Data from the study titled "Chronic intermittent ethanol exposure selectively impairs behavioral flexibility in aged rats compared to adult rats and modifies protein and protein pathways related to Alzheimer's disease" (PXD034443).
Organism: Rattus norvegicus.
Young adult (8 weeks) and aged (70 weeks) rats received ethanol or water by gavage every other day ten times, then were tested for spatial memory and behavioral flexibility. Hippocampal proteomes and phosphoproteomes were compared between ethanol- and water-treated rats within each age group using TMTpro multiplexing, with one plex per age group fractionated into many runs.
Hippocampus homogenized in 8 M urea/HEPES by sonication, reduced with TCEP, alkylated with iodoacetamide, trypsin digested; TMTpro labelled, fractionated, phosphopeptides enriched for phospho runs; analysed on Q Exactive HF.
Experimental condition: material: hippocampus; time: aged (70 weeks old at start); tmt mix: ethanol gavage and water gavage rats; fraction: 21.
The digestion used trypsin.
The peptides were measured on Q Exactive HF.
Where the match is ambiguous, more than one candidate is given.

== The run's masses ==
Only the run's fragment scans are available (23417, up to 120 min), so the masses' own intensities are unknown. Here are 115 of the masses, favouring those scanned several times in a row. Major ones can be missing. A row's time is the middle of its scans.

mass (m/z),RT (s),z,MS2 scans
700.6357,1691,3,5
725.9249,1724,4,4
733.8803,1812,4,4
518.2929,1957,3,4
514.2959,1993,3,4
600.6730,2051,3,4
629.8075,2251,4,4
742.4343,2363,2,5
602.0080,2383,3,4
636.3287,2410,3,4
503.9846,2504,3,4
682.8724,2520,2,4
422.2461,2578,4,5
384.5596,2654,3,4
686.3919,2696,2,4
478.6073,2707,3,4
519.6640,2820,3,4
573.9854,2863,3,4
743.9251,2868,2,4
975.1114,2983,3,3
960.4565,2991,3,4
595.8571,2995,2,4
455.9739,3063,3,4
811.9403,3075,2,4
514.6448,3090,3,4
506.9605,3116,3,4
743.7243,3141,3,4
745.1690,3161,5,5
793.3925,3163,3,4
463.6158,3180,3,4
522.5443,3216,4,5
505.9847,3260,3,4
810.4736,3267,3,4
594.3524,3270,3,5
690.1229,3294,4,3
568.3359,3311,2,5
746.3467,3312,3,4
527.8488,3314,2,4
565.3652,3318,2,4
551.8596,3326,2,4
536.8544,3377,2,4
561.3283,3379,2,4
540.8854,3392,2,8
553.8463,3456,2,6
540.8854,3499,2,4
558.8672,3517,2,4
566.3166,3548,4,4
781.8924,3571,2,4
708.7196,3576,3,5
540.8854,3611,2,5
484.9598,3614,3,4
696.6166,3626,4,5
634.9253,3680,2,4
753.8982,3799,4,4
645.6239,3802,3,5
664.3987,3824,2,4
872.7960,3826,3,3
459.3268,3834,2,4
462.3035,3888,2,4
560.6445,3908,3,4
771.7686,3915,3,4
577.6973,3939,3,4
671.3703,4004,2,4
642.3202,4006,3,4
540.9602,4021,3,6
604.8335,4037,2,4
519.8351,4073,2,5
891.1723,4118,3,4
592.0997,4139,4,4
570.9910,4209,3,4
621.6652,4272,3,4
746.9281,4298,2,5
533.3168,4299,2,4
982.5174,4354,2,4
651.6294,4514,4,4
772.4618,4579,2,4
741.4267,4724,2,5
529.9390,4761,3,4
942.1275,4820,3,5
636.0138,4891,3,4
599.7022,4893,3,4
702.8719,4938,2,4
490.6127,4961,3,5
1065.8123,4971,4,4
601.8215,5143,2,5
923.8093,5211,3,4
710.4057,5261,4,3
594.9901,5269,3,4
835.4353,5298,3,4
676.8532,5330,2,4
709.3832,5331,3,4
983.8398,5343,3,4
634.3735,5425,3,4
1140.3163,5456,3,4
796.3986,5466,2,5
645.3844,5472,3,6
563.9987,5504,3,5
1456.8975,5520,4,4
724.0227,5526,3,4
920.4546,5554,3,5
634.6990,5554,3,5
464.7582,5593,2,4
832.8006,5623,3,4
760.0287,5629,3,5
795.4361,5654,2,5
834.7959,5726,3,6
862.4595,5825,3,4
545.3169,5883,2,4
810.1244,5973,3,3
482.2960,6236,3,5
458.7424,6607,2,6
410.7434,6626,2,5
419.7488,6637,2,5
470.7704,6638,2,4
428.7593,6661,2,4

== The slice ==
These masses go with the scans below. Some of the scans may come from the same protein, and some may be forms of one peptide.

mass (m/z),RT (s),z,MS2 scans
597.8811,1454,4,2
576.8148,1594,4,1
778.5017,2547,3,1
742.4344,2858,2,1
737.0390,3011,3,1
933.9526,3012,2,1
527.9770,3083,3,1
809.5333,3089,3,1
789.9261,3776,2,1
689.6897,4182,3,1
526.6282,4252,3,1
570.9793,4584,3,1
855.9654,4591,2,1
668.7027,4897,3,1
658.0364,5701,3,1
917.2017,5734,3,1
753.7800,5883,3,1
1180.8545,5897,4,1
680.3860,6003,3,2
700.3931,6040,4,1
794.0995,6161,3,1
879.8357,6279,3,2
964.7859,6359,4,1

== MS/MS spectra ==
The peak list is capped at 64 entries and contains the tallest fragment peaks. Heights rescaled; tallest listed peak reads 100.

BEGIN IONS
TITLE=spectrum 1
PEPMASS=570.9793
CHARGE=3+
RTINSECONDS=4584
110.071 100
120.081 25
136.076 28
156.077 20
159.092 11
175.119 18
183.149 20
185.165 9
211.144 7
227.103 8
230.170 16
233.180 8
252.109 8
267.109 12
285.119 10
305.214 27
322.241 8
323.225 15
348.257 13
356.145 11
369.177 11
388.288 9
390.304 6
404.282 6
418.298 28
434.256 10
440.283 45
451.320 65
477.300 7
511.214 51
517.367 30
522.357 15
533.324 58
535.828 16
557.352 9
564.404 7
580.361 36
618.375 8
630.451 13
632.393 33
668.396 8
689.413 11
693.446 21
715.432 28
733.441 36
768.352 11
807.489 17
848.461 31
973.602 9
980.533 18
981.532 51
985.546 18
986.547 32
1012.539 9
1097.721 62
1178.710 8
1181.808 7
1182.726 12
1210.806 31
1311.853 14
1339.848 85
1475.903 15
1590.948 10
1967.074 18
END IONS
Assignments: 156.077 (y_1) | 285.119 (y_2) | 511.214 (y_4) | 768.352 (y_7) | 418.298 (b_1) | 533.324 (b_2) | 632.393 (b_3) | 733.441 (b_4) | 267.109 (y_2-H2O) | 715.432 (b_4-H2O) | 390.304 (a_1) | 356.145 (PEE internal) | 110.071 (immonium H) | 305.214 (cleaved tag)
Proposed peptide: [TMTpro]-LDVTPLTGVPEEH
Posterior probability: 0.99

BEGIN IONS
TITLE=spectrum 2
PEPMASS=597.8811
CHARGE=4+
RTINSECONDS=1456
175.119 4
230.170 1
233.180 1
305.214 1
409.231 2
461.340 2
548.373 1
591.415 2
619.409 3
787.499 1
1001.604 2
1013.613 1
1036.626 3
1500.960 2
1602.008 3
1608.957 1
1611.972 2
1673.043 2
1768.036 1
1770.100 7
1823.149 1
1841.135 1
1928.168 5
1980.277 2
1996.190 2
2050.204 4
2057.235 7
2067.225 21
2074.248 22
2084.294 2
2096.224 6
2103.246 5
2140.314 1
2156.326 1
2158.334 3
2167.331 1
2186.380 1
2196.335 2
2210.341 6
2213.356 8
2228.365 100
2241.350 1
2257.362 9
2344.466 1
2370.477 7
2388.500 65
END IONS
Assignments: -
Proposed peptide: not identified

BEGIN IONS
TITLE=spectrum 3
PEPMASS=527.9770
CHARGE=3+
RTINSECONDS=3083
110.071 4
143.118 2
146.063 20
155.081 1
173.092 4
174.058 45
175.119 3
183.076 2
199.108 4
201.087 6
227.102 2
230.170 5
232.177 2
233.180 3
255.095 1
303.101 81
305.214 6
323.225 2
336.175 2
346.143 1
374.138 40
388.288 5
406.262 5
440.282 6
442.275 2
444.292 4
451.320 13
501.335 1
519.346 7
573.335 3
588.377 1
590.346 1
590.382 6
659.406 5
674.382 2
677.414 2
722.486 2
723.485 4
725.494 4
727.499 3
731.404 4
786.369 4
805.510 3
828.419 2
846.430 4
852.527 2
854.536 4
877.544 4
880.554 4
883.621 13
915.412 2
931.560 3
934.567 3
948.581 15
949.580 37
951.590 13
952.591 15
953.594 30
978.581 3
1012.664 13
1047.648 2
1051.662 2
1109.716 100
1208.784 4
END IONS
Assignments: 451.320 (y_1) | 883.621 (y_2) | 1012.664 (y_3) | 1109.716 (y_4) | 1208.784 (y_5) | 174.058 (b_1) | 303.101 (b_2) | 374.138 (b_3) | 146.063 (a_1) | 346.143 (a_3) | 173.092 (EA-CO internal) | 183.076 (EA-H2O internal) | 199.108 (PE-CO internal) | 201.087 (EA internal) | 227.102 (PE internal) | 659.406 (PEK[TMTpro] internal) | 305.214 (cleaved tag)
Proposed peptide: [Acetyl]-MEAVPEK[TMTpro]K[TMTpro]
Posterior probability: 0.99

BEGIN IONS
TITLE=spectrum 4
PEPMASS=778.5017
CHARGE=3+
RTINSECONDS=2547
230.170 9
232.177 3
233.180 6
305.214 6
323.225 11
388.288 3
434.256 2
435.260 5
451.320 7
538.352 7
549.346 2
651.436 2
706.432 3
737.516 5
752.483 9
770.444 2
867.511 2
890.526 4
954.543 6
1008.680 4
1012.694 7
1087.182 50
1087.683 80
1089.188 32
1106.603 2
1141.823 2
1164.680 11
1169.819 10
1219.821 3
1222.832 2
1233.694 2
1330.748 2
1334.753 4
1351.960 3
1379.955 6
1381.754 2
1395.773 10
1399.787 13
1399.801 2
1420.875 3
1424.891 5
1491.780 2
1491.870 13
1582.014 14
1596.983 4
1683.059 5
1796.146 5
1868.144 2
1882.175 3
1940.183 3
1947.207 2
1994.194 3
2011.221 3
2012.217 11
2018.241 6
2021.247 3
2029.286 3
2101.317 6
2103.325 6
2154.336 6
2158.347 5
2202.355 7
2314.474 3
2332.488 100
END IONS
Assignments: 451.320 (y_1) | 538.352 (y_2) | 651.436 (y_3) | 752.483 (y_4) | 867.511 (y_5) | 434.256 (y_5(2+)) | 954.543 (y_6) | 1164.680 (y_8) | 1596.983 (y_9) | 737.516 (b_1) | 1169.819 (b_2) | 1379.955 (b_4) | 1582.014 (b_6) | 1683.059 (b_7) | 1796.146 (b_8) | 1141.823 (a_2) | 1351.960 (a_4) | 305.214 (cleaved tag)
Proposed peptide: [TMTpro]-K[TMTpro]K[TMTpro]PISDTISK[TMTpro]
Posterior probability: 0.99

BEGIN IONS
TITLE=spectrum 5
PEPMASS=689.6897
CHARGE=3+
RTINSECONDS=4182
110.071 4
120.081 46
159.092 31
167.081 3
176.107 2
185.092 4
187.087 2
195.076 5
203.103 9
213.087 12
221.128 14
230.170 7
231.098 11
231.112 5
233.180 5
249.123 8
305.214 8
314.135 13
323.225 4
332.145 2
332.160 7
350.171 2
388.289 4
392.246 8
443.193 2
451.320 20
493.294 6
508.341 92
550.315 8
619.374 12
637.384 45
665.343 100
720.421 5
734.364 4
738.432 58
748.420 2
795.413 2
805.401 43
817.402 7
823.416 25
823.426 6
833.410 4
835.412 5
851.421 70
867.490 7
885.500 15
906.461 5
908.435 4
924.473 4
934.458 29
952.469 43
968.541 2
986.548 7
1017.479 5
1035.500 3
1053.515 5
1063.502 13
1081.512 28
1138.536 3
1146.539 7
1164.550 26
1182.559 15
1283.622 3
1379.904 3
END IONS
Assignments: 451.320 (y_1) | 508.341 (y_2) | 637.384 (y_3) | 738.432 (y_4) | 885.500 (y_5) | 986.548 (y_6) | 392.246 (b_1) | 493.294 (b_2) | 550.315 (b_3) | 665.343 (b_4) | 851.421 (b_5) | 952.469 (b_6) | 1081.512 (b_7) | 1182.559 (b_8) | 619.374 (y_3-H2O) | 720.421 (y_4-H2O) | 867.490 (y_5-H2O) | 968.541 (y_6-H2O) | 833.410 (b_5-H2O) | 934.458 (b_6-H2O) | 1063.502 (b_7-H2O) | 1164.550 (b_8-H2O) | 823.426 (a_5) | 924.473 (a_6) | 1053.515 (a_7) | 203.103 (TE-CO internal) | 213.087 (TE-H2O internal) | 221.128 (TF-CO internal) | 231.098 (TE internal) | 231.112 (TF-H2O internal) | 249.123 (TF internal) | 314.135 (TET-H2O internal) | 332.145 (TET internal) | 332.160 (TFT-H2O internal) | 350.171 (TFT internal) | 120.081 (immonium F) | 159.092 (immonium W) | 305.214 (cleaved tag)
Proposed peptide: [TMTpro]-STGDWTETFTEGK[TMTpro]
Posterior probability: 0.99

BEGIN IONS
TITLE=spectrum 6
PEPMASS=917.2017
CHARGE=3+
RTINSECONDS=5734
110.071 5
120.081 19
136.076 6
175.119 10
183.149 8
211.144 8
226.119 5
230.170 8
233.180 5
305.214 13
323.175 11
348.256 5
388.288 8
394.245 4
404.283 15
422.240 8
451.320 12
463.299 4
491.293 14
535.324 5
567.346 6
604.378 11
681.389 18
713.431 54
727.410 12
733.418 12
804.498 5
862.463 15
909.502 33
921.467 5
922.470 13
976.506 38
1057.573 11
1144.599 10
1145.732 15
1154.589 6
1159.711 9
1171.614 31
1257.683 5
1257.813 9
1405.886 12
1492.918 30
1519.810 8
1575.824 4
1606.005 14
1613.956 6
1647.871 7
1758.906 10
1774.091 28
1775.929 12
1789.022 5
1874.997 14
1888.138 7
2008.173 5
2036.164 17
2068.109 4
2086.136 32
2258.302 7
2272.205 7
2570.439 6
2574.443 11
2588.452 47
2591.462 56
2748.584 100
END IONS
Assignments: 175.119 (y_1) | 713.431 (y_7) | 1145.732 (y_8) | 1405.886 (y_10) | 1492.918 (y_11) | 1606.005 (y_12) | 1774.091 (y_14) | 1888.138 (y_15) | 491.293 (b_1) | 604.378 (b_2) | 733.418 (b_3) | 862.463 (b_4) | 976.506 (b_5) | 1144.599 (b_7) | 1257.683 (b_8) | 463.299 (a_1) | 120.081 (immonium F) | 305.214 (cleaved tag)
Proposed peptide: [TMTpro]-WIEENPALSFLK[TMTpro]PGILTGR
Posterior probability: 0.99

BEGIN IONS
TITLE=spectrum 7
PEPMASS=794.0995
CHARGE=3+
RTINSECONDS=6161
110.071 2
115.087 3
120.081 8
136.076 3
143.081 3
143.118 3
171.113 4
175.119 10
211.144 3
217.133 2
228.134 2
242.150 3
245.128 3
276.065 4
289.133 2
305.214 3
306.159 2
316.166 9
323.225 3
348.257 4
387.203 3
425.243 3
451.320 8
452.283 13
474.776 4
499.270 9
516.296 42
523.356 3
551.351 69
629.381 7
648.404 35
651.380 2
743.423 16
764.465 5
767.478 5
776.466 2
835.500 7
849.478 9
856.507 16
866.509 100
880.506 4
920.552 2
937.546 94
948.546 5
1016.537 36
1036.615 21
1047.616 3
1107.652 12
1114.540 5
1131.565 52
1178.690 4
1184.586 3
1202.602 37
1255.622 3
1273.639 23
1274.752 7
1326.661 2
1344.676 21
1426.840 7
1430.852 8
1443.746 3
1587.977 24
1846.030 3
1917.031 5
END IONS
Assignments: 175.119 (y_1) | 306.159 (y_2) | 516.296 (y_4) | 629.381 (y_5) | 743.423 (y_6) | 856.507 (y_7) | 1016.537 (y_8) | 1131.565 (y_9) | 1202.602 (y_10) | 1273.639 (y_11) | 1344.676 (y_12) | 1443.746 (y_13) | 452.283 (b_1) | 551.351 (b_2) | 648.404 (b_3) | 866.509 (b_5) | 937.546 (b_6) | 1036.615 (b_7) | 1107.652 (b_8) | 1178.690 (b_9) | 289.133 (y_2-NH3) | 499.270 (y_4-NH3) | 1114.540 (y_9-NH3) | 523.356 (a_2) | 115.087 (AA-CO internal) | 143.081 (AA internal) | 143.118 (AV-CO internal) | 171.113 (AV internal) | 211.144 (IP internal) | 217.133 (PF-CO internal) | 228.134 (IN internal) | 242.150 (AAV internal) | 245.128 (PF internal) | 276.065 (N[Deamidated]C[Carbamidomethyl] internal) | 316.166 (PFA internal) | 387.203 (PFAA internal) | 120.081 (immonium F) | 305.214 (cleaved tag)
Proposed peptide: [TMTpro]-FVPFAAVAAAN[Deamidated]C[Carbamidomethyl]INIPLMR
Posterior probability: 0.99

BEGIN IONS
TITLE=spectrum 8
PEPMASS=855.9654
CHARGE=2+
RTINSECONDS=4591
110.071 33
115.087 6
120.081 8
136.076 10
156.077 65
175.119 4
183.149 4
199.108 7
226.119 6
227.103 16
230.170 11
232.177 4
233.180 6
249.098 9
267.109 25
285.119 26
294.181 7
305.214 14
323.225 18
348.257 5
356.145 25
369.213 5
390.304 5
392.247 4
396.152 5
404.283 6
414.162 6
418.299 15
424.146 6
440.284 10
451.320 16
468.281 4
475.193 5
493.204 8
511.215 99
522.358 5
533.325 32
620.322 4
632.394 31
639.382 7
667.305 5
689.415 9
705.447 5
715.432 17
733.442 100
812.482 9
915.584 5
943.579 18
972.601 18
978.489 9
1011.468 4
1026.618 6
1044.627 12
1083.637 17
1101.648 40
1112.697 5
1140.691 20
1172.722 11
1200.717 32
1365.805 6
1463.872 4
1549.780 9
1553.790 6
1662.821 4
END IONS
The same neutral mass as scan 1, at another charge and at about the same time. Recurring here: scan 1's b_1, b_2, b_3, b_4, y_1, y_2 and y_4.
Assignments: 156.077 (y_1) | 285.119 (y_2) | 414.162 (y_3) | 511.215 (y_4) | 667.305 (y_6) | 978.489 (y_9) | 418.299 (b_1) | 533.325 (b_2) | 632.394 (b_3) | 733.442 (b_4) | 943.579 (b_6) | 1044.627 (b_7) | 1101.648 (b_8) | 1200.717 (b_9) | 267.109 (y_2-H2O) | 396.152 (y_3-H2O) | 493.204 (y_4-H2O) | 715.432 (b_4-H2O) | 812.482 (b_5-H2O) | 1026.618 (b_7-H2O) | 1083.637 (b_8-H2O) | 390.304 (a_1) | 705.447 (a_4) | 915.584 (a_6) | 1172.722 (a_9) | 199.108 (TP internal) | 227.103 (PE internal) | 356.145 (PEE internal) | 369.213 (PLTG internal) | 468.281 (PLTGV internal) | 110.071 (immonium H) | 305.214 (cleaved tag)
Proposed peptide: [TMTpro]-LDVTPLTGVPEEH
Posterior probability: 0.99

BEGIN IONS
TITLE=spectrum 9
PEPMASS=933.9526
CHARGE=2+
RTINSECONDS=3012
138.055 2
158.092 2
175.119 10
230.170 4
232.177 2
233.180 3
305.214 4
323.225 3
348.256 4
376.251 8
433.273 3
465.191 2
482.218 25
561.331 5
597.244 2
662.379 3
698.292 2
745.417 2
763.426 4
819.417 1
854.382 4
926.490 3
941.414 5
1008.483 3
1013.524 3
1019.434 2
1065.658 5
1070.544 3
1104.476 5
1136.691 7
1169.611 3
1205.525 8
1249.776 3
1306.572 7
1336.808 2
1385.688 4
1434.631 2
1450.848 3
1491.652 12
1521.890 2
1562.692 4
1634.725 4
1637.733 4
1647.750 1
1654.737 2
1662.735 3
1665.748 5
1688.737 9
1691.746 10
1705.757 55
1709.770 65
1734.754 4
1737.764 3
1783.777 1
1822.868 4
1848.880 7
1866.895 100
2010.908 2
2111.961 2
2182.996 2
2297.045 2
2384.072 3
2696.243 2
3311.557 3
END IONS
Assignments: 175.119 (y_1) | 482.218 (y_3) | 597.244 (y_4) | 698.292 (y_5) | 854.382 (y_7) | 941.414 (y_8) | 1104.476 (y_9) | 1205.525 (y_10) | 1306.572 (y_11) | 1434.631 (y_12) | 1491.652 (y_13) | 376.251 (b_1) | 433.273 (b_2) | 561.331 (b_3) | 662.379 (b_4) | 763.426 (b_5) | 926.490 (b_6) | 1013.524 (b_7) | 1070.544 (b_8) | 1169.611 (b_9) | 1385.688 (b_11) | 158.092 (y_1-NH3) | 465.191 (y_3-NH3) | 745.417 (b_5-H2O) | 348.256 (a_1) | 1866.895 (p) | 305.214 (cleaved tag)
Proposed peptide: [TMTpro]-AGQTTYSGVTDC[Carbamidomethyl]FR
Posterior probability: 0.99

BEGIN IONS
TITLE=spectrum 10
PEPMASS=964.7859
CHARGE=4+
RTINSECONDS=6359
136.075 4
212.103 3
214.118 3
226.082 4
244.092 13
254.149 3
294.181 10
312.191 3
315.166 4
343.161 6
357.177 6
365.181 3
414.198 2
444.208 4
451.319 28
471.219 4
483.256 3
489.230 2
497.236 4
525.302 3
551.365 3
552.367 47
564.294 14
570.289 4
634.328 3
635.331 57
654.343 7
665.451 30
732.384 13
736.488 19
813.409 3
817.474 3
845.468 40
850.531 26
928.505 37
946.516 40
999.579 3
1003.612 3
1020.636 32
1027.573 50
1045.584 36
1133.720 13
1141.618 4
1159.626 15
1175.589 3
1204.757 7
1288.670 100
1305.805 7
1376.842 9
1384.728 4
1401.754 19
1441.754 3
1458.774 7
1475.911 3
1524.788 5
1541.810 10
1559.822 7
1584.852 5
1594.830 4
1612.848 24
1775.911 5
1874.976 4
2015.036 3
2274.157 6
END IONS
Assignments: 451.319 (y_1) | 552.367 (y_2) | 665.451 (y_3) | 736.488 (y_4) | 850.531 (y_5) | 1020.636 (y_7) | 1133.720 (y_8) | 1204.757 (y_9) | 1305.805 (y_10) | 1376.842 (y_11) | 1475.911 (y_12) | 564.294 (b_3) | 635.331 (b_4) | 732.384 (b_5) | 845.468 (b_6) | 946.516 (b_7) | 1045.584 (b_8) | 1159.626 (b_9) | 1288.670 (b_10) | 1401.754 (b_11) | 1458.774 (b_12) | 1559.822 (b_13) | 1003.612 (y_7-NH3) | 928.505 (b_7-H2O) | 1027.573 (b_8-H2O) | 1141.618 (b_9-H2O) | 1384.728 (b_11-NH3) | 1441.754 (b_12-NH3) | 1541.810 (b_13-H2O) | 1612.848 (b_14-H2O) | 1775.911 (b_15-H2O) | 1874.976 (b_16-H2O) | 817.474 (a_6) | 214.118 (VN internal) | 226.082 (NE-H2O internal) | 244.092 (NE internal) | 294.181 (PLT-H2O internal) | 312.191 (PLT internal) | 315.166 (TVN internal) | 343.161 (VNE internal) | 357.177 (NEL internal) | 414.198 (NELG internal) | 444.208 (TVNE internal) | 525.302 (PLTVN internal) | 654.343 (PLTVNE internal) | 136.075 (immonium Y)
Proposed peptide: [TMTpro]-SGDAPLTVNELGTAYVSATTGAVATALGLNALTK[TMTpro]
Posterior probability: 0.99

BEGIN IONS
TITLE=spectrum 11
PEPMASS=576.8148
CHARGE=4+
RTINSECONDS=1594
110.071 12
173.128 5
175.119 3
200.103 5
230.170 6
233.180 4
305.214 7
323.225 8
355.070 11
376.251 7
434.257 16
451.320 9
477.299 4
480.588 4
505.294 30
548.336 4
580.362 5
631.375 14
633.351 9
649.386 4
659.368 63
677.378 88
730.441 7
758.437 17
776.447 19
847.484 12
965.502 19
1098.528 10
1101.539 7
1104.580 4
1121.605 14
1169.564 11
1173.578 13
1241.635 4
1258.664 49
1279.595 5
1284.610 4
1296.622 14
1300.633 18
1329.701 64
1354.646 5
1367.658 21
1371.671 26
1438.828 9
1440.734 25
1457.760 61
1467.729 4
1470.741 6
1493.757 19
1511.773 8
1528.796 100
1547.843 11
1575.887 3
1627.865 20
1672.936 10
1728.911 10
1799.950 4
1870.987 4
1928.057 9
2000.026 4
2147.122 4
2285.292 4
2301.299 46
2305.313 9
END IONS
Assignments: 451.320 (y_1) | 580.362 (y_2) | 965.502 (y_5) | 1121.605 (y_6) | 1258.664 (y_7) | 1329.701 (y_8) | 1457.760 (y_9) | 1528.796 (y_10) | 1627.865 (y_11) | 1728.911 (y_12) | 1799.950 (y_13) | 1870.987 (y_14) | 434.257 (b_1) | 505.294 (b_2) | 677.378 (b_4) | 776.447 (b_5) | 847.484 (b_6) | 1104.580 (y_6-NH3) | 1241.635 (y_7-NH3) | 1440.734 (y_9-NH3) | 1511.773 (y_10-NH3) | 659.368 (b_4-H2O) | 758.437 (b_5-H2O) | 477.299 (a_2) | 548.336 (a_3) | 649.386 (a_4) | 200.103 (AQ internal) | 110.071 (immonium H) | 305.214 (cleaved tag)
Proposed peptide: [TMTpro]-EAATVAQAHRPC[Carbamidomethyl]QEK[TMTpro]
Posterior probability: 0.99

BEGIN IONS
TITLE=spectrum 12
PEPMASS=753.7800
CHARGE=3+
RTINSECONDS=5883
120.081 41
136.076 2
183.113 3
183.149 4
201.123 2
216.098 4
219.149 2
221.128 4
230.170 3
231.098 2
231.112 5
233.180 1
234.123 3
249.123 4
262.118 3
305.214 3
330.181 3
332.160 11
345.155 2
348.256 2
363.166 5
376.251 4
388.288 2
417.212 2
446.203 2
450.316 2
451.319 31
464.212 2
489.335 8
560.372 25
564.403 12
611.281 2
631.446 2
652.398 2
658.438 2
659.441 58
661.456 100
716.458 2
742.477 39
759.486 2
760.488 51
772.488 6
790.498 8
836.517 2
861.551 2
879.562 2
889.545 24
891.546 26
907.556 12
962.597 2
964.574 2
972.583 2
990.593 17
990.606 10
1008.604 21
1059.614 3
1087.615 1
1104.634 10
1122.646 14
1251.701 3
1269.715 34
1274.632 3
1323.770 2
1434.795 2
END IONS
Assignments: 451.319 (y_1) | 564.403 (y_2) | 661.456 (y_3) | 790.498 (y_4) | 891.546 (y_5) | 990.606 (y_6) | 376.251 (b_1) | 489.335 (b_2) | 560.372 (b_3) | 659.441 (b_4) | 760.488 (b_5) | 907.556 (b_6) | 1008.604 (b_7) | 1122.646 (b_8) | 1269.715 (b_9) | 772.488 (y_4-H2O) | 742.477 (b_5-H2O) | 889.545 (b_6-H2O) | 990.593 (b_7-H2O) | 1104.634 (b_8-H2O) | 1251.701 (b_9-H2O) | 348.256 (a_1) | 631.446 (a_4) | 879.562 (a_6) | 183.113 (VT-H2O internal) | 201.123 (VT internal) | 216.098 (TN internal) | 221.128 (TF-CO internal) | 231.098 (TE internal) | 231.112 (TF-H2O internal) | 234.123 (NF-CO internal) | 249.123 (TF internal) | 262.118 (NF internal) | 345.155 (FTN-H2O internal) | 363.166 (FTN internal) | 464.212 (TFTN internal) | 120.081 (immonium F) | 305.214 (cleaved tag)
Proposed peptide: [TMTpro]-ALAVTFTNFVTEPLK[TMTpro]
Posterior probability: 0.99

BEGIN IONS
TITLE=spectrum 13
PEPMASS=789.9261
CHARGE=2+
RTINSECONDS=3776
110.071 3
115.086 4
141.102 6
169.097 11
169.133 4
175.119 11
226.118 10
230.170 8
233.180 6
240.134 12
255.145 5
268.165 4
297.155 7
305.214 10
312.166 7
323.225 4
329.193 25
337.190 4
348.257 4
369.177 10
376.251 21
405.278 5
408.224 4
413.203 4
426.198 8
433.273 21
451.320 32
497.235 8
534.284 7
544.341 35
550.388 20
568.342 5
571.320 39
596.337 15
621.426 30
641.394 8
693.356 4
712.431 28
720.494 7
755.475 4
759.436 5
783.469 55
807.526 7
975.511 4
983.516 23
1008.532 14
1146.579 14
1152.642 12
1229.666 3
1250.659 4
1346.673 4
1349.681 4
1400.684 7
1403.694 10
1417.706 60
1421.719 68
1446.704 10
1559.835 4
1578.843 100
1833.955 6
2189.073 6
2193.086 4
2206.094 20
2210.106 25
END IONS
Assignments: 175.119 (y_1) | 329.193 (y_3) | 571.320 (y_5) | 983.516 (y_9) | 1146.579 (y_10) | 433.273 (b_1) | 596.337 (b_2) | 1008.532 (b_6) | 1250.659 (b_8) | 255.145 (y_2-NH3) | 312.166 (y_3-NH3) | 405.278 (a_1) | 568.342 (a_2) | 1578.843 (p) | 413.203 (PSLD internal) | 305.214 (cleaved tag)
Proposed peptide: [TMTpro]-QYPSLDLEGPR
Posterior probability: 0.99

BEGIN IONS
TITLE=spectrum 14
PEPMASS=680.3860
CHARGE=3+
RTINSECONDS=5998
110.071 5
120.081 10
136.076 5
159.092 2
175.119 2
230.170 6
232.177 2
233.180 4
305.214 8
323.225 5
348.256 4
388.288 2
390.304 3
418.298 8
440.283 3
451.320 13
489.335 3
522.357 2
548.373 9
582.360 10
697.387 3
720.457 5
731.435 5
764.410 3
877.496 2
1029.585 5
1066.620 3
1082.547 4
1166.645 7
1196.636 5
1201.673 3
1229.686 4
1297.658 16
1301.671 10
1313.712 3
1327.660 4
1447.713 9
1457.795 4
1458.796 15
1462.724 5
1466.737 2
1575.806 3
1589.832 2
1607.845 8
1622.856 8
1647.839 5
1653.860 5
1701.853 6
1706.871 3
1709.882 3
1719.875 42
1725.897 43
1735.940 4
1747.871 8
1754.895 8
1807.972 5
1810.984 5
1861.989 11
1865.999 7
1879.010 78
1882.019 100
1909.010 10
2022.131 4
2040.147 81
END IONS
Assignments: -
Proposed peptide: not identified

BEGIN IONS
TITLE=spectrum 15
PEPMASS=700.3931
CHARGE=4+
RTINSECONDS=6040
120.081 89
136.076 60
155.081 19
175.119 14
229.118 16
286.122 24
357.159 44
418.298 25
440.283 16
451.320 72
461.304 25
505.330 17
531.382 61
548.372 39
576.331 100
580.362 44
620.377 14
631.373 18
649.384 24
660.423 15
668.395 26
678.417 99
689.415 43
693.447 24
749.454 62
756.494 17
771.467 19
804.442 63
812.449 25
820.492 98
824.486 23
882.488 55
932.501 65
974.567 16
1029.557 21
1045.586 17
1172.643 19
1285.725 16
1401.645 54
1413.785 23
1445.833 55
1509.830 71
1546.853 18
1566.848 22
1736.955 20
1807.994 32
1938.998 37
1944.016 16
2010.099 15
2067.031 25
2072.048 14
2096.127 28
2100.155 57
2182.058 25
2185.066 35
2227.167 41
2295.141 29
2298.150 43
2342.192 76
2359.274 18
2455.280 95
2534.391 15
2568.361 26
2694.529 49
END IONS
Assignments: 451.320 (y_1) | 580.362 (y_2) | 693.447 (y_3) | 1509.830 (y_10) | 418.298 (b_1) | 531.382 (b_2) | 678.417 (b_3) | 749.454 (b_4) | 820.492 (b_5) | 974.567 (b_7) | 1445.833 (y_10-CH4SO) | 932.501 (y_14-H2O(2+)) | 756.494 (b_5-CH4SO) | 286.122 (PGM internal) | 357.159 (APGM internal) | 120.081 (immonium F)
Proposed peptide: [TMTpro]-ILM[Oxidation]AAPGMAIPPFIM[Oxidation]NTLEK[TMTpro]
Posterior probability: 0.65
Alternatives: [TMTpro]-ILM[Oxidation]AAPGM[Oxidation]AIPPFIMNTLEK[TMTpro] [0.30]

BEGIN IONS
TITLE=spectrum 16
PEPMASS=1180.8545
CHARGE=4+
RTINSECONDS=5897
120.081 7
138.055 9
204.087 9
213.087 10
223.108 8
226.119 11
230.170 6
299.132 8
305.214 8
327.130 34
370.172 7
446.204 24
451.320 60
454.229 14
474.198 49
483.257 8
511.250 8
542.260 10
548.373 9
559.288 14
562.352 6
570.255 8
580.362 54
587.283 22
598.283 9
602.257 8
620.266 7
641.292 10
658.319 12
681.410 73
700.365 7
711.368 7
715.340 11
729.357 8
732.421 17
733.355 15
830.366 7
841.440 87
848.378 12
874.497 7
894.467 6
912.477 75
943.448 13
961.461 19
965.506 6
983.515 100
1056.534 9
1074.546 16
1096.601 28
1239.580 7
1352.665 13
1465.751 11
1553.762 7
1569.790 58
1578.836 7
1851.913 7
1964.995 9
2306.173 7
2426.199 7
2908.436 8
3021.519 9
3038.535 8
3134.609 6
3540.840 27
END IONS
Assignments: 451.320 (y_1) | 580.362 (y_2) | 681.410 (y_3) | 841.440 (y_4) | 912.477 (y_5) | 983.515 (y_6) | 1096.601 (y_7) | 1569.790 (y_11) | 620.266 (b_6) | 733.355 (b_7) | 848.378 (b_8) | 961.461 (b_9) | 1074.546 (b_10) | 2426.199 (b_19) | 3038.535 (b_25) | 562.352 (y_2-H2O) | 894.467 (y_5-H2O) | 965.506 (y_6-H2O) | 483.257 (y_6-H2O(2+)) | 474.198 (b_5-H2O) | 602.257 (b_6-H2O) | 715.340 (b_7-H2O) | 830.366 (b_8-H2O) | 943.448 (b_9-H2O) | 1056.534 (b_10-H2O) | 2908.436 (b_24-NH3) | 3021.519 (b_25-NH3) | 3134.609 (b_26-NH3) | 223.108 (a_2) | 213.087 (PD internal) | 226.119 (PQ internal) | 327.130 (PDN internal) | 370.172 (SGPQ internal) | 454.229 (PQID internal) | 587.283 (PDNFI internal) | 658.319 (PDNFIA internal) | 120.081 (immonium F) | 305.214 (cleaved tag)
Proposed peptide: SYSGPQIDILIDQGK[TMTpro]DDEFLSNGQLLPDNFIAAC[Carbamidomethyl]TEK[TMTpro]
Posterior probability: 0.90

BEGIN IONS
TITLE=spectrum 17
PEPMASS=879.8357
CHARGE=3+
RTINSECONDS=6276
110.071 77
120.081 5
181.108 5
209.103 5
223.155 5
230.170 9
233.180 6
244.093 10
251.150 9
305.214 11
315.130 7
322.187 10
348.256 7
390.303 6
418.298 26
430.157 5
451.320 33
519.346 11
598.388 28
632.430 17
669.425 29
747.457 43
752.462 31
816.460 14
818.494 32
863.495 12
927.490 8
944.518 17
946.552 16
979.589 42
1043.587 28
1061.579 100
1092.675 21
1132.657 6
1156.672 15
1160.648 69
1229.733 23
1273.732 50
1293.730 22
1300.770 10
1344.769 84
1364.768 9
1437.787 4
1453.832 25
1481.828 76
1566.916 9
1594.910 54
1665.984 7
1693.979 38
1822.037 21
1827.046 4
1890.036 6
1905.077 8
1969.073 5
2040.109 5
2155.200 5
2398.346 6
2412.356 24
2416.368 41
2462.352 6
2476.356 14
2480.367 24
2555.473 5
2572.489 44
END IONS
Assignments: 451.320 (y_1) | 598.388 (y_2) | 669.425 (y_3) | 816.460 (y_4) | 944.518 (y_5) | 1043.587 (y_6) | 1156.672 (y_7) | 1293.730 (y_8) | 1364.768 (y_9) | 418.298 (b_1) | 519.346 (b_2) | 632.430 (b_3) | 747.457 (b_4) | 818.494 (b_5) | 946.552 (b_6) | 1061.579 (b_7) | 1160.648 (b_8) | 1273.732 (b_9) | 1344.769 (b_10) | 1481.828 (b_11) | 1594.910 (b_12) | 1693.979 (b_13) | 1822.037 (b_14) | 1969.073 (b_15) | 2040.109 (b_16) | 752.462 (y_4-CH4SO) | 927.490 (y_5-NH3) | 979.589 (y_6-CH4SO) | 1092.675 (y_7-CH4SO) | 1229.733 (y_8-CH4SO) | 1300.770 (y_9-CH4SO) | 1827.046 (y_14-CH4SO) | 1905.077 (b_15-CH4SO) | 390.303 (a_1) | 1132.657 (a_8) | 1453.832 (a_11) | 1566.916 (a_12) | 1665.984 (a_13) | 181.108 (AH-CO internal) | 209.103 (AH internal) | 223.155 (HL-CO internal) | 244.093 (QD internal) | 251.150 (HL internal) | 315.130 (DAQ internal) | 322.187 (LAH internal) | 430.157 (DAQD internal) | 110.071 (immonium H) | 120.081 (immonium F) | 305.214 (cleaved tag)
Proposed peptide: [TMTpro]-ITLDAQDVLAHLVQM[Oxidation]AFK[TMTpro]
Posterior probability: 0.99

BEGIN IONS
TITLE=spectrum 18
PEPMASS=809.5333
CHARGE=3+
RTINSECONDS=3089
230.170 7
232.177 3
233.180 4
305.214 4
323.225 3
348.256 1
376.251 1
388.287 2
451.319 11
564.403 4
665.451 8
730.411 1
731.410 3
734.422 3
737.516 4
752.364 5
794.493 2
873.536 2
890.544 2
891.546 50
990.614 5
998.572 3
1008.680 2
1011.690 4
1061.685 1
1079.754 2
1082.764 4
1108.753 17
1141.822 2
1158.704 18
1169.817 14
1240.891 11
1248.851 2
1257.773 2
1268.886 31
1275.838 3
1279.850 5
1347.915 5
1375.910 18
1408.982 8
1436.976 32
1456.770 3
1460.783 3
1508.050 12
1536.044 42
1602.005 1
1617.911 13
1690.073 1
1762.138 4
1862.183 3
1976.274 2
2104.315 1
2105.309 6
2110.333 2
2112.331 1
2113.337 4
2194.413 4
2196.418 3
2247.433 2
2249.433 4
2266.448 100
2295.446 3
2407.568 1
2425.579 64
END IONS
Assignments: 451.319 (y_1) | 564.403 (y_2) | 665.451 (y_3) | 794.493 (y_4) | 891.546 (y_5) | 990.614 (y_6) | 1158.704 (y_8) | 1257.773 (y_9) | 1690.073 (y_10) | 737.516 (b_1) | 1169.817 (b_2) | 1268.886 (b_3) | 1436.976 (b_5) | 1536.044 (b_6) | 1762.138 (b_8) | 1976.274 (b_10) | 873.536 (y_5-H2O) | 1141.822 (a_2) | 1240.891 (a_3) | 1408.982 (a_5) | 1508.050 (a_6) | 305.214 (cleaved tag)
Proposed peptide: [TMTpro]-K[TMTpro]K[TMTpro]VPAVPETLK[TMTpro]
Posterior probability: 0.99

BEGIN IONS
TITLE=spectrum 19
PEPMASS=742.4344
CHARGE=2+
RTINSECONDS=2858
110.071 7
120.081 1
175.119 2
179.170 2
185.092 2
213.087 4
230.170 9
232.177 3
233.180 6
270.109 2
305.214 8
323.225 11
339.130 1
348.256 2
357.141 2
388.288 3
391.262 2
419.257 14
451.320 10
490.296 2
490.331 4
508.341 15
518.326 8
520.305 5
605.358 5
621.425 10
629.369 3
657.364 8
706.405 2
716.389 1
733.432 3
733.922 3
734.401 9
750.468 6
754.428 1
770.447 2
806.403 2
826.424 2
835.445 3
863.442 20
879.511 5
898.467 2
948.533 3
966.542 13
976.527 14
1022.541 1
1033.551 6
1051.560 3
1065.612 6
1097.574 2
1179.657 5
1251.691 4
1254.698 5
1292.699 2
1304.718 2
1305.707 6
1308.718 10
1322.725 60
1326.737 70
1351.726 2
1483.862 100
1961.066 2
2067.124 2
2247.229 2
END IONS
Assignments: 451.320 (y_1) | 508.341 (y_2) | 621.425 (y_3) | 750.468 (y_4) | 879.511 (y_5) | 966.542 (y_6) | 1065.612 (y_7) | 419.257 (b_1) | 518.326 (b_2) | 605.358 (b_3) | 734.401 (b_4) | 863.442 (b_5) | 976.527 (b_6) | 1033.551 (b_7) | 948.533 (y_6-H2O) | 716.389 (b_4-H2O) | 391.262 (a_1) | 490.331 (a_2) | 706.405 (a_4) | 835.445 (a_5) | 733.432 (p-H2O(2+)) | 733.922 (p-NH3(2+)) | 1483.862 (p) | 305.214 (cleaved tag)
Proposed peptide: [TMTpro]-NVSEELGK[TMTpro]
Posterior probability: 0.99

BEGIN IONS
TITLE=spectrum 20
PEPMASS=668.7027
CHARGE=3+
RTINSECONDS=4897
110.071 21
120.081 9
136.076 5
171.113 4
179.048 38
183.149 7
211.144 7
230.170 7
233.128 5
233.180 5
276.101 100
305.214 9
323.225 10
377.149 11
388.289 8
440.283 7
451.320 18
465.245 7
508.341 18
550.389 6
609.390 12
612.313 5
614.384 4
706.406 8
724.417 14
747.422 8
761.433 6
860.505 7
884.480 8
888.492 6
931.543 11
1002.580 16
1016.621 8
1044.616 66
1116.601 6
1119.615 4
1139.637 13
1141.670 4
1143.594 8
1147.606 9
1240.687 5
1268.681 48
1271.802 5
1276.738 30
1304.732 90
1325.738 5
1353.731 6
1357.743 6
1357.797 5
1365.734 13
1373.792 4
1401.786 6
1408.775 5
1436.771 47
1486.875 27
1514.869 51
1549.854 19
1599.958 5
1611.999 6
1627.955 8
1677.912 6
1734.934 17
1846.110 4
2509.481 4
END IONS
Assignments: 179.048 (y_1) | 276.101 (y_2) | 377.149 (y_3) | 465.245 (b_1) | 612.313 (b_2) | 1044.616 (b_3) | 1141.670 (b_4) | 1304.732 (b_5) | 1401.786 (b_6) | 1514.869 (b_7) | 1627.955 (b_8) | 761.433 (y_10-H2O(2+)) | 1016.621 (a_3) | 1276.738 (a_5) | 1373.792 (a_6) | 1486.875 (a_7) | 1599.958 (a_8) | 183.149 (PL-CO internal) | 211.144 (PL internal) | 120.081 (immonium F) | 136.076 (immonium Y) | 305.214 (cleaved tag)
Proposed peptide: [TMTpro]-C[Carbamidomethyl]FK[TMTpro]PYPLITPC[Carbamidomethyl]
Posterior probability: 0.99

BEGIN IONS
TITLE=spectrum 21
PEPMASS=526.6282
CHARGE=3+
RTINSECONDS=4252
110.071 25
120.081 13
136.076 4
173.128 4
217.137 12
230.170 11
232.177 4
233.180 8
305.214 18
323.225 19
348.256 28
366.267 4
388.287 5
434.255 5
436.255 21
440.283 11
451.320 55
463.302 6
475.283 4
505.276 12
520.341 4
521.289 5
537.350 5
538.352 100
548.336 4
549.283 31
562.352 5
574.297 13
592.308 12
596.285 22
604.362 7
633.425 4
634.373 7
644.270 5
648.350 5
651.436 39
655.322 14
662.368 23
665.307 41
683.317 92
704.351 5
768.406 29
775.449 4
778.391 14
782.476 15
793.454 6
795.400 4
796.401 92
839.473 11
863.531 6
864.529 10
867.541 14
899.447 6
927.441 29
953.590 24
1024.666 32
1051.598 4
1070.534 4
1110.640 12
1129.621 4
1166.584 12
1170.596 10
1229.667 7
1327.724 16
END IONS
Assignments: 451.320 (y_1) | 538.352 (y_2) | 651.436 (y_3) | 782.476 (y_4) | 436.255 (b_1) | 596.285 (b_2) | 683.317 (b_3) | 796.401 (b_4) | 927.441 (b_5) | 520.341 (y_2-H2O) | 633.425 (y_3-H2O) | 665.307 (b_3-H2O) | 778.391 (b_4-H2O) | 655.322 (a_3) | 768.406 (a_4) | 899.447 (a_5) | 305.214 (cleaved tag)
Proposed peptide: [TMTpro]-MC[Carbamidomethyl]SLMLSK[TMTpro]
Posterior probability: 0.99

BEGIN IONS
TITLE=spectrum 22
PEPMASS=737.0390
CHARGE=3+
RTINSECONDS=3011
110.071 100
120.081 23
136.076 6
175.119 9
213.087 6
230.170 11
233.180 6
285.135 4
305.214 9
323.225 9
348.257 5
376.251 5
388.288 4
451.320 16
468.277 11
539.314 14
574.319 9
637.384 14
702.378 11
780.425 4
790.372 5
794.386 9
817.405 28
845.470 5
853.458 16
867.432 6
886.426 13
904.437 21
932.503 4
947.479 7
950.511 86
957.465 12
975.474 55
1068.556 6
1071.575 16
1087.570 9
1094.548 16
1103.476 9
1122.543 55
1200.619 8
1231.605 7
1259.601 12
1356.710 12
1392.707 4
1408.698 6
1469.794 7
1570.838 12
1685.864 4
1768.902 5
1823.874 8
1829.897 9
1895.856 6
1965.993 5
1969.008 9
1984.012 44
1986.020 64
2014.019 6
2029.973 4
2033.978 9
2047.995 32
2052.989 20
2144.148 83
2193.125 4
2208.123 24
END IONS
Assignments: 451.320 (y_1) | 637.384 (y_3) | 853.458 (y_5) | 950.511 (y_6) | 1087.570 (y_7) | 1392.707 (y_10) | 468.277 (b_1) | 539.314 (b_2) | 702.378 (b_3) | 817.405 (b_4) | 904.437 (b_5) | 975.474 (b_6) | 1122.543 (b_7) | 1259.601 (b_8) | 932.503 (y_6-H2O) | 886.426 (b_5-H2O) | 957.465 (b_6-H2O) | 947.479 (a_6) | 1094.548 (a_7) | 1231.605 (a_8) | 213.087 (PD internal) | 285.135 (FH internal) | 110.071 (immonium H) | 120.081 (immonium F) | 136.076 (immonium Y) | 305.214 (cleaved tag)
Proposed peptide: [TMTpro]-YAYDSAFHPDTGEK[TMTpro]
Posterior probability: 0.99
Further peaks fit a co-eluting peptide: [TMTpro]-AM[Oxidation]DTLGVEYGDK[TMTpro]ER/3 at m/z 736.72, with 175.119 (y_1) | 1071.575 (y_6) | 1200.619 (y_7) | 1356.710 (y_9) | 1469.794 (y_10) | 1570.838 (y_11) | 1685.864 (y_12)

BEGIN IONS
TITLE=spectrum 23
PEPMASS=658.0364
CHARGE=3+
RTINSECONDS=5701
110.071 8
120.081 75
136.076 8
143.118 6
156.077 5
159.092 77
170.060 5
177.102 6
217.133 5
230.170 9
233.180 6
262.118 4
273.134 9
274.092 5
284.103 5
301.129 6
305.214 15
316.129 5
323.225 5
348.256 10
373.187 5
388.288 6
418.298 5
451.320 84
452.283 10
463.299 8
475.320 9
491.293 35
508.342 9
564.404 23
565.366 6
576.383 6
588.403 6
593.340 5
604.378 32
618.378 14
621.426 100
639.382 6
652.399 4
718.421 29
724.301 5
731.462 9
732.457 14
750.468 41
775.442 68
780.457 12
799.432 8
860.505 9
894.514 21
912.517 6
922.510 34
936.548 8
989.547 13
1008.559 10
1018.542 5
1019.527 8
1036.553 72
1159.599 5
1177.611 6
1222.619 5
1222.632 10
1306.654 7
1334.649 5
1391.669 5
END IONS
Assignments: 451.320 (y_1) | 564.404 (y_2) | 621.426 (y_3) | 750.468 (y_4) | 936.548 (y_5) | 491.293 (b_1) | 604.378 (b_2) | 718.421 (b_3) | 775.442 (b_4) | 922.510 (b_5) | 1036.553 (b_6) | 1222.632 (b_7) | 732.457 (y_4-H2O) | 1018.542 (b_6-H2O) | 1019.527 (b_6-NH3) | 1334.649 (b_8-NH3) | 1391.669 (b_9-NH3) | 463.299 (a_1) | 576.383 (a_2) | 894.514 (a_5) | 1008.559 (a_6) | 262.118 (FN internal) | 273.134 (NW-CO internal) | 301.129 (NW internal) | 316.129 (WE internal) | 120.081 (immonium F) | 159.092 (immonium W) | 305.214 (cleaved tag)
Proposed peptide: [TMTpro]-WLNGFNWEGLK[TMTpro]
Posterior probability: 0.99

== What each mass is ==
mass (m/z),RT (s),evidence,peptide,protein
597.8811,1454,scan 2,unassigned,-
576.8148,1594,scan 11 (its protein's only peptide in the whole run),[TMTpro]-EAATVAQAHRPC[Carbamidomethyl]QEK[TMTpro],Irak4 (rests on one peptide)
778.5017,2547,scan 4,[TMTpro]-K[TMTpro]K[TMTpro]PISDTISK[TMTpro],Fmn2
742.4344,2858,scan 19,[TMTpro]-NVSEELGK[TMTpro],Rig1
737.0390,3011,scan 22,[TMTpro]-YAYDSAFHPDTGEK[TMTpro],Sfxn1
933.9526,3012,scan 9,[TMTpro]-AGQTTYSGVTDC[Carbamidomethyl]FR,Slc25a13
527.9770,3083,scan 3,[Acetyl]-MEAVPEK[TMTpro]K[TMTpro],Rpl7
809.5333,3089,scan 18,[TMTpro]-K[TMTpro]K[TMTpro]VPAVPETLK[TMTpro],Rpl7
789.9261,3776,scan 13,[TMTpro]-QYPSLDLEGPR,Fmn2
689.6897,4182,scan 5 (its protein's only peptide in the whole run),[TMTpro]-STGDWTETFTEGK[TMTpro],Rtn3 (rests on one peptide)
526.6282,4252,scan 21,[TMTpro]-MC[Carbamidomethyl]SLMLSK[TMTpro],Eif4g2
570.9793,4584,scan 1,[TMTpro]-LDVTPLTGVPEEH,Ndufs4
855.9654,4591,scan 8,[TMTpro]-LDVTPLTGVPEEH,Ndufs4
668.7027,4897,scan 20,[TMTpro]-C[Carbamidomethyl]FK[TMTpro]PYPLITPC[Carbamidomethyl],Fmn2
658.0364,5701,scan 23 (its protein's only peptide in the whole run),[TMTpro]-WLNGFNWEGLK[TMTpro],Prkg2 (rests on one peptide)
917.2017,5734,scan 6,[TMTpro]-WIEENPALSFLK[TMTpro]PGILTGR,Rig1
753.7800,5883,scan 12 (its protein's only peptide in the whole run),[TMTpro]-ALAVTFTNFVTEPLK[TMTpro],Clcc1 (rests on one peptide)
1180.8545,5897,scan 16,SYSGPQIDILIDQGK[TMTpro]DDEFLSNGQLLPDNFIAAC[Carbamidomethyl]TEK[TMTpro],Esd
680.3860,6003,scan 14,unassigned,-
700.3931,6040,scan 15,[TMTpro]-ILM[Oxidation]AAPGMAIPPFIM[Oxidation]NTLEK[TMTpro] (site uncertain),Sfxn1
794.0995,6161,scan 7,[TMTpro]-FVPFAAVAAAN[Deamidated]C[Carbamidomethyl]INIPLMR,Sfxn1 (or a close relative)
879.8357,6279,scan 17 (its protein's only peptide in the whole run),[TMTpro]-ITLDAQDVLAHLVQM[Oxidation]AFK[TMTpro],Afdn (rests on one peptide)
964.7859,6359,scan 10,[TMTpro]-SGDAPLTVNELGTAYVSATTGAVATALGLNALTK[TMTpro],Sfxn1

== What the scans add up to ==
- Scans 3 and 18: 2 peptides of Large ribosomal subunit protein uL30 (Rpl7, P05426). These scans cover residues 1-8 and 21-31 of its 260 residues.
- Scans 4, 13 and 20: 3 peptides of Formin 2 (Fmn2, A0A8I6AUE2). These scans cover residues 391-401, 684-694 and 1211-1220 of its 1592 residues.
- Scans 6 and 19: 2 peptides of RNA helicase (Rig1, A0A8I6GKW7). These scans cover residues 489-496 and 647-665 of its 926 residues.
- Scans 7, 10, 15 and 22: 4 peptides of Sideroflexin-1 (Sfxn1, Q63965). These scans cover residues 73-86, 137-170, 179-197 and 234-253 of its 322 residues. 1 of the peptides could also come from a close relative.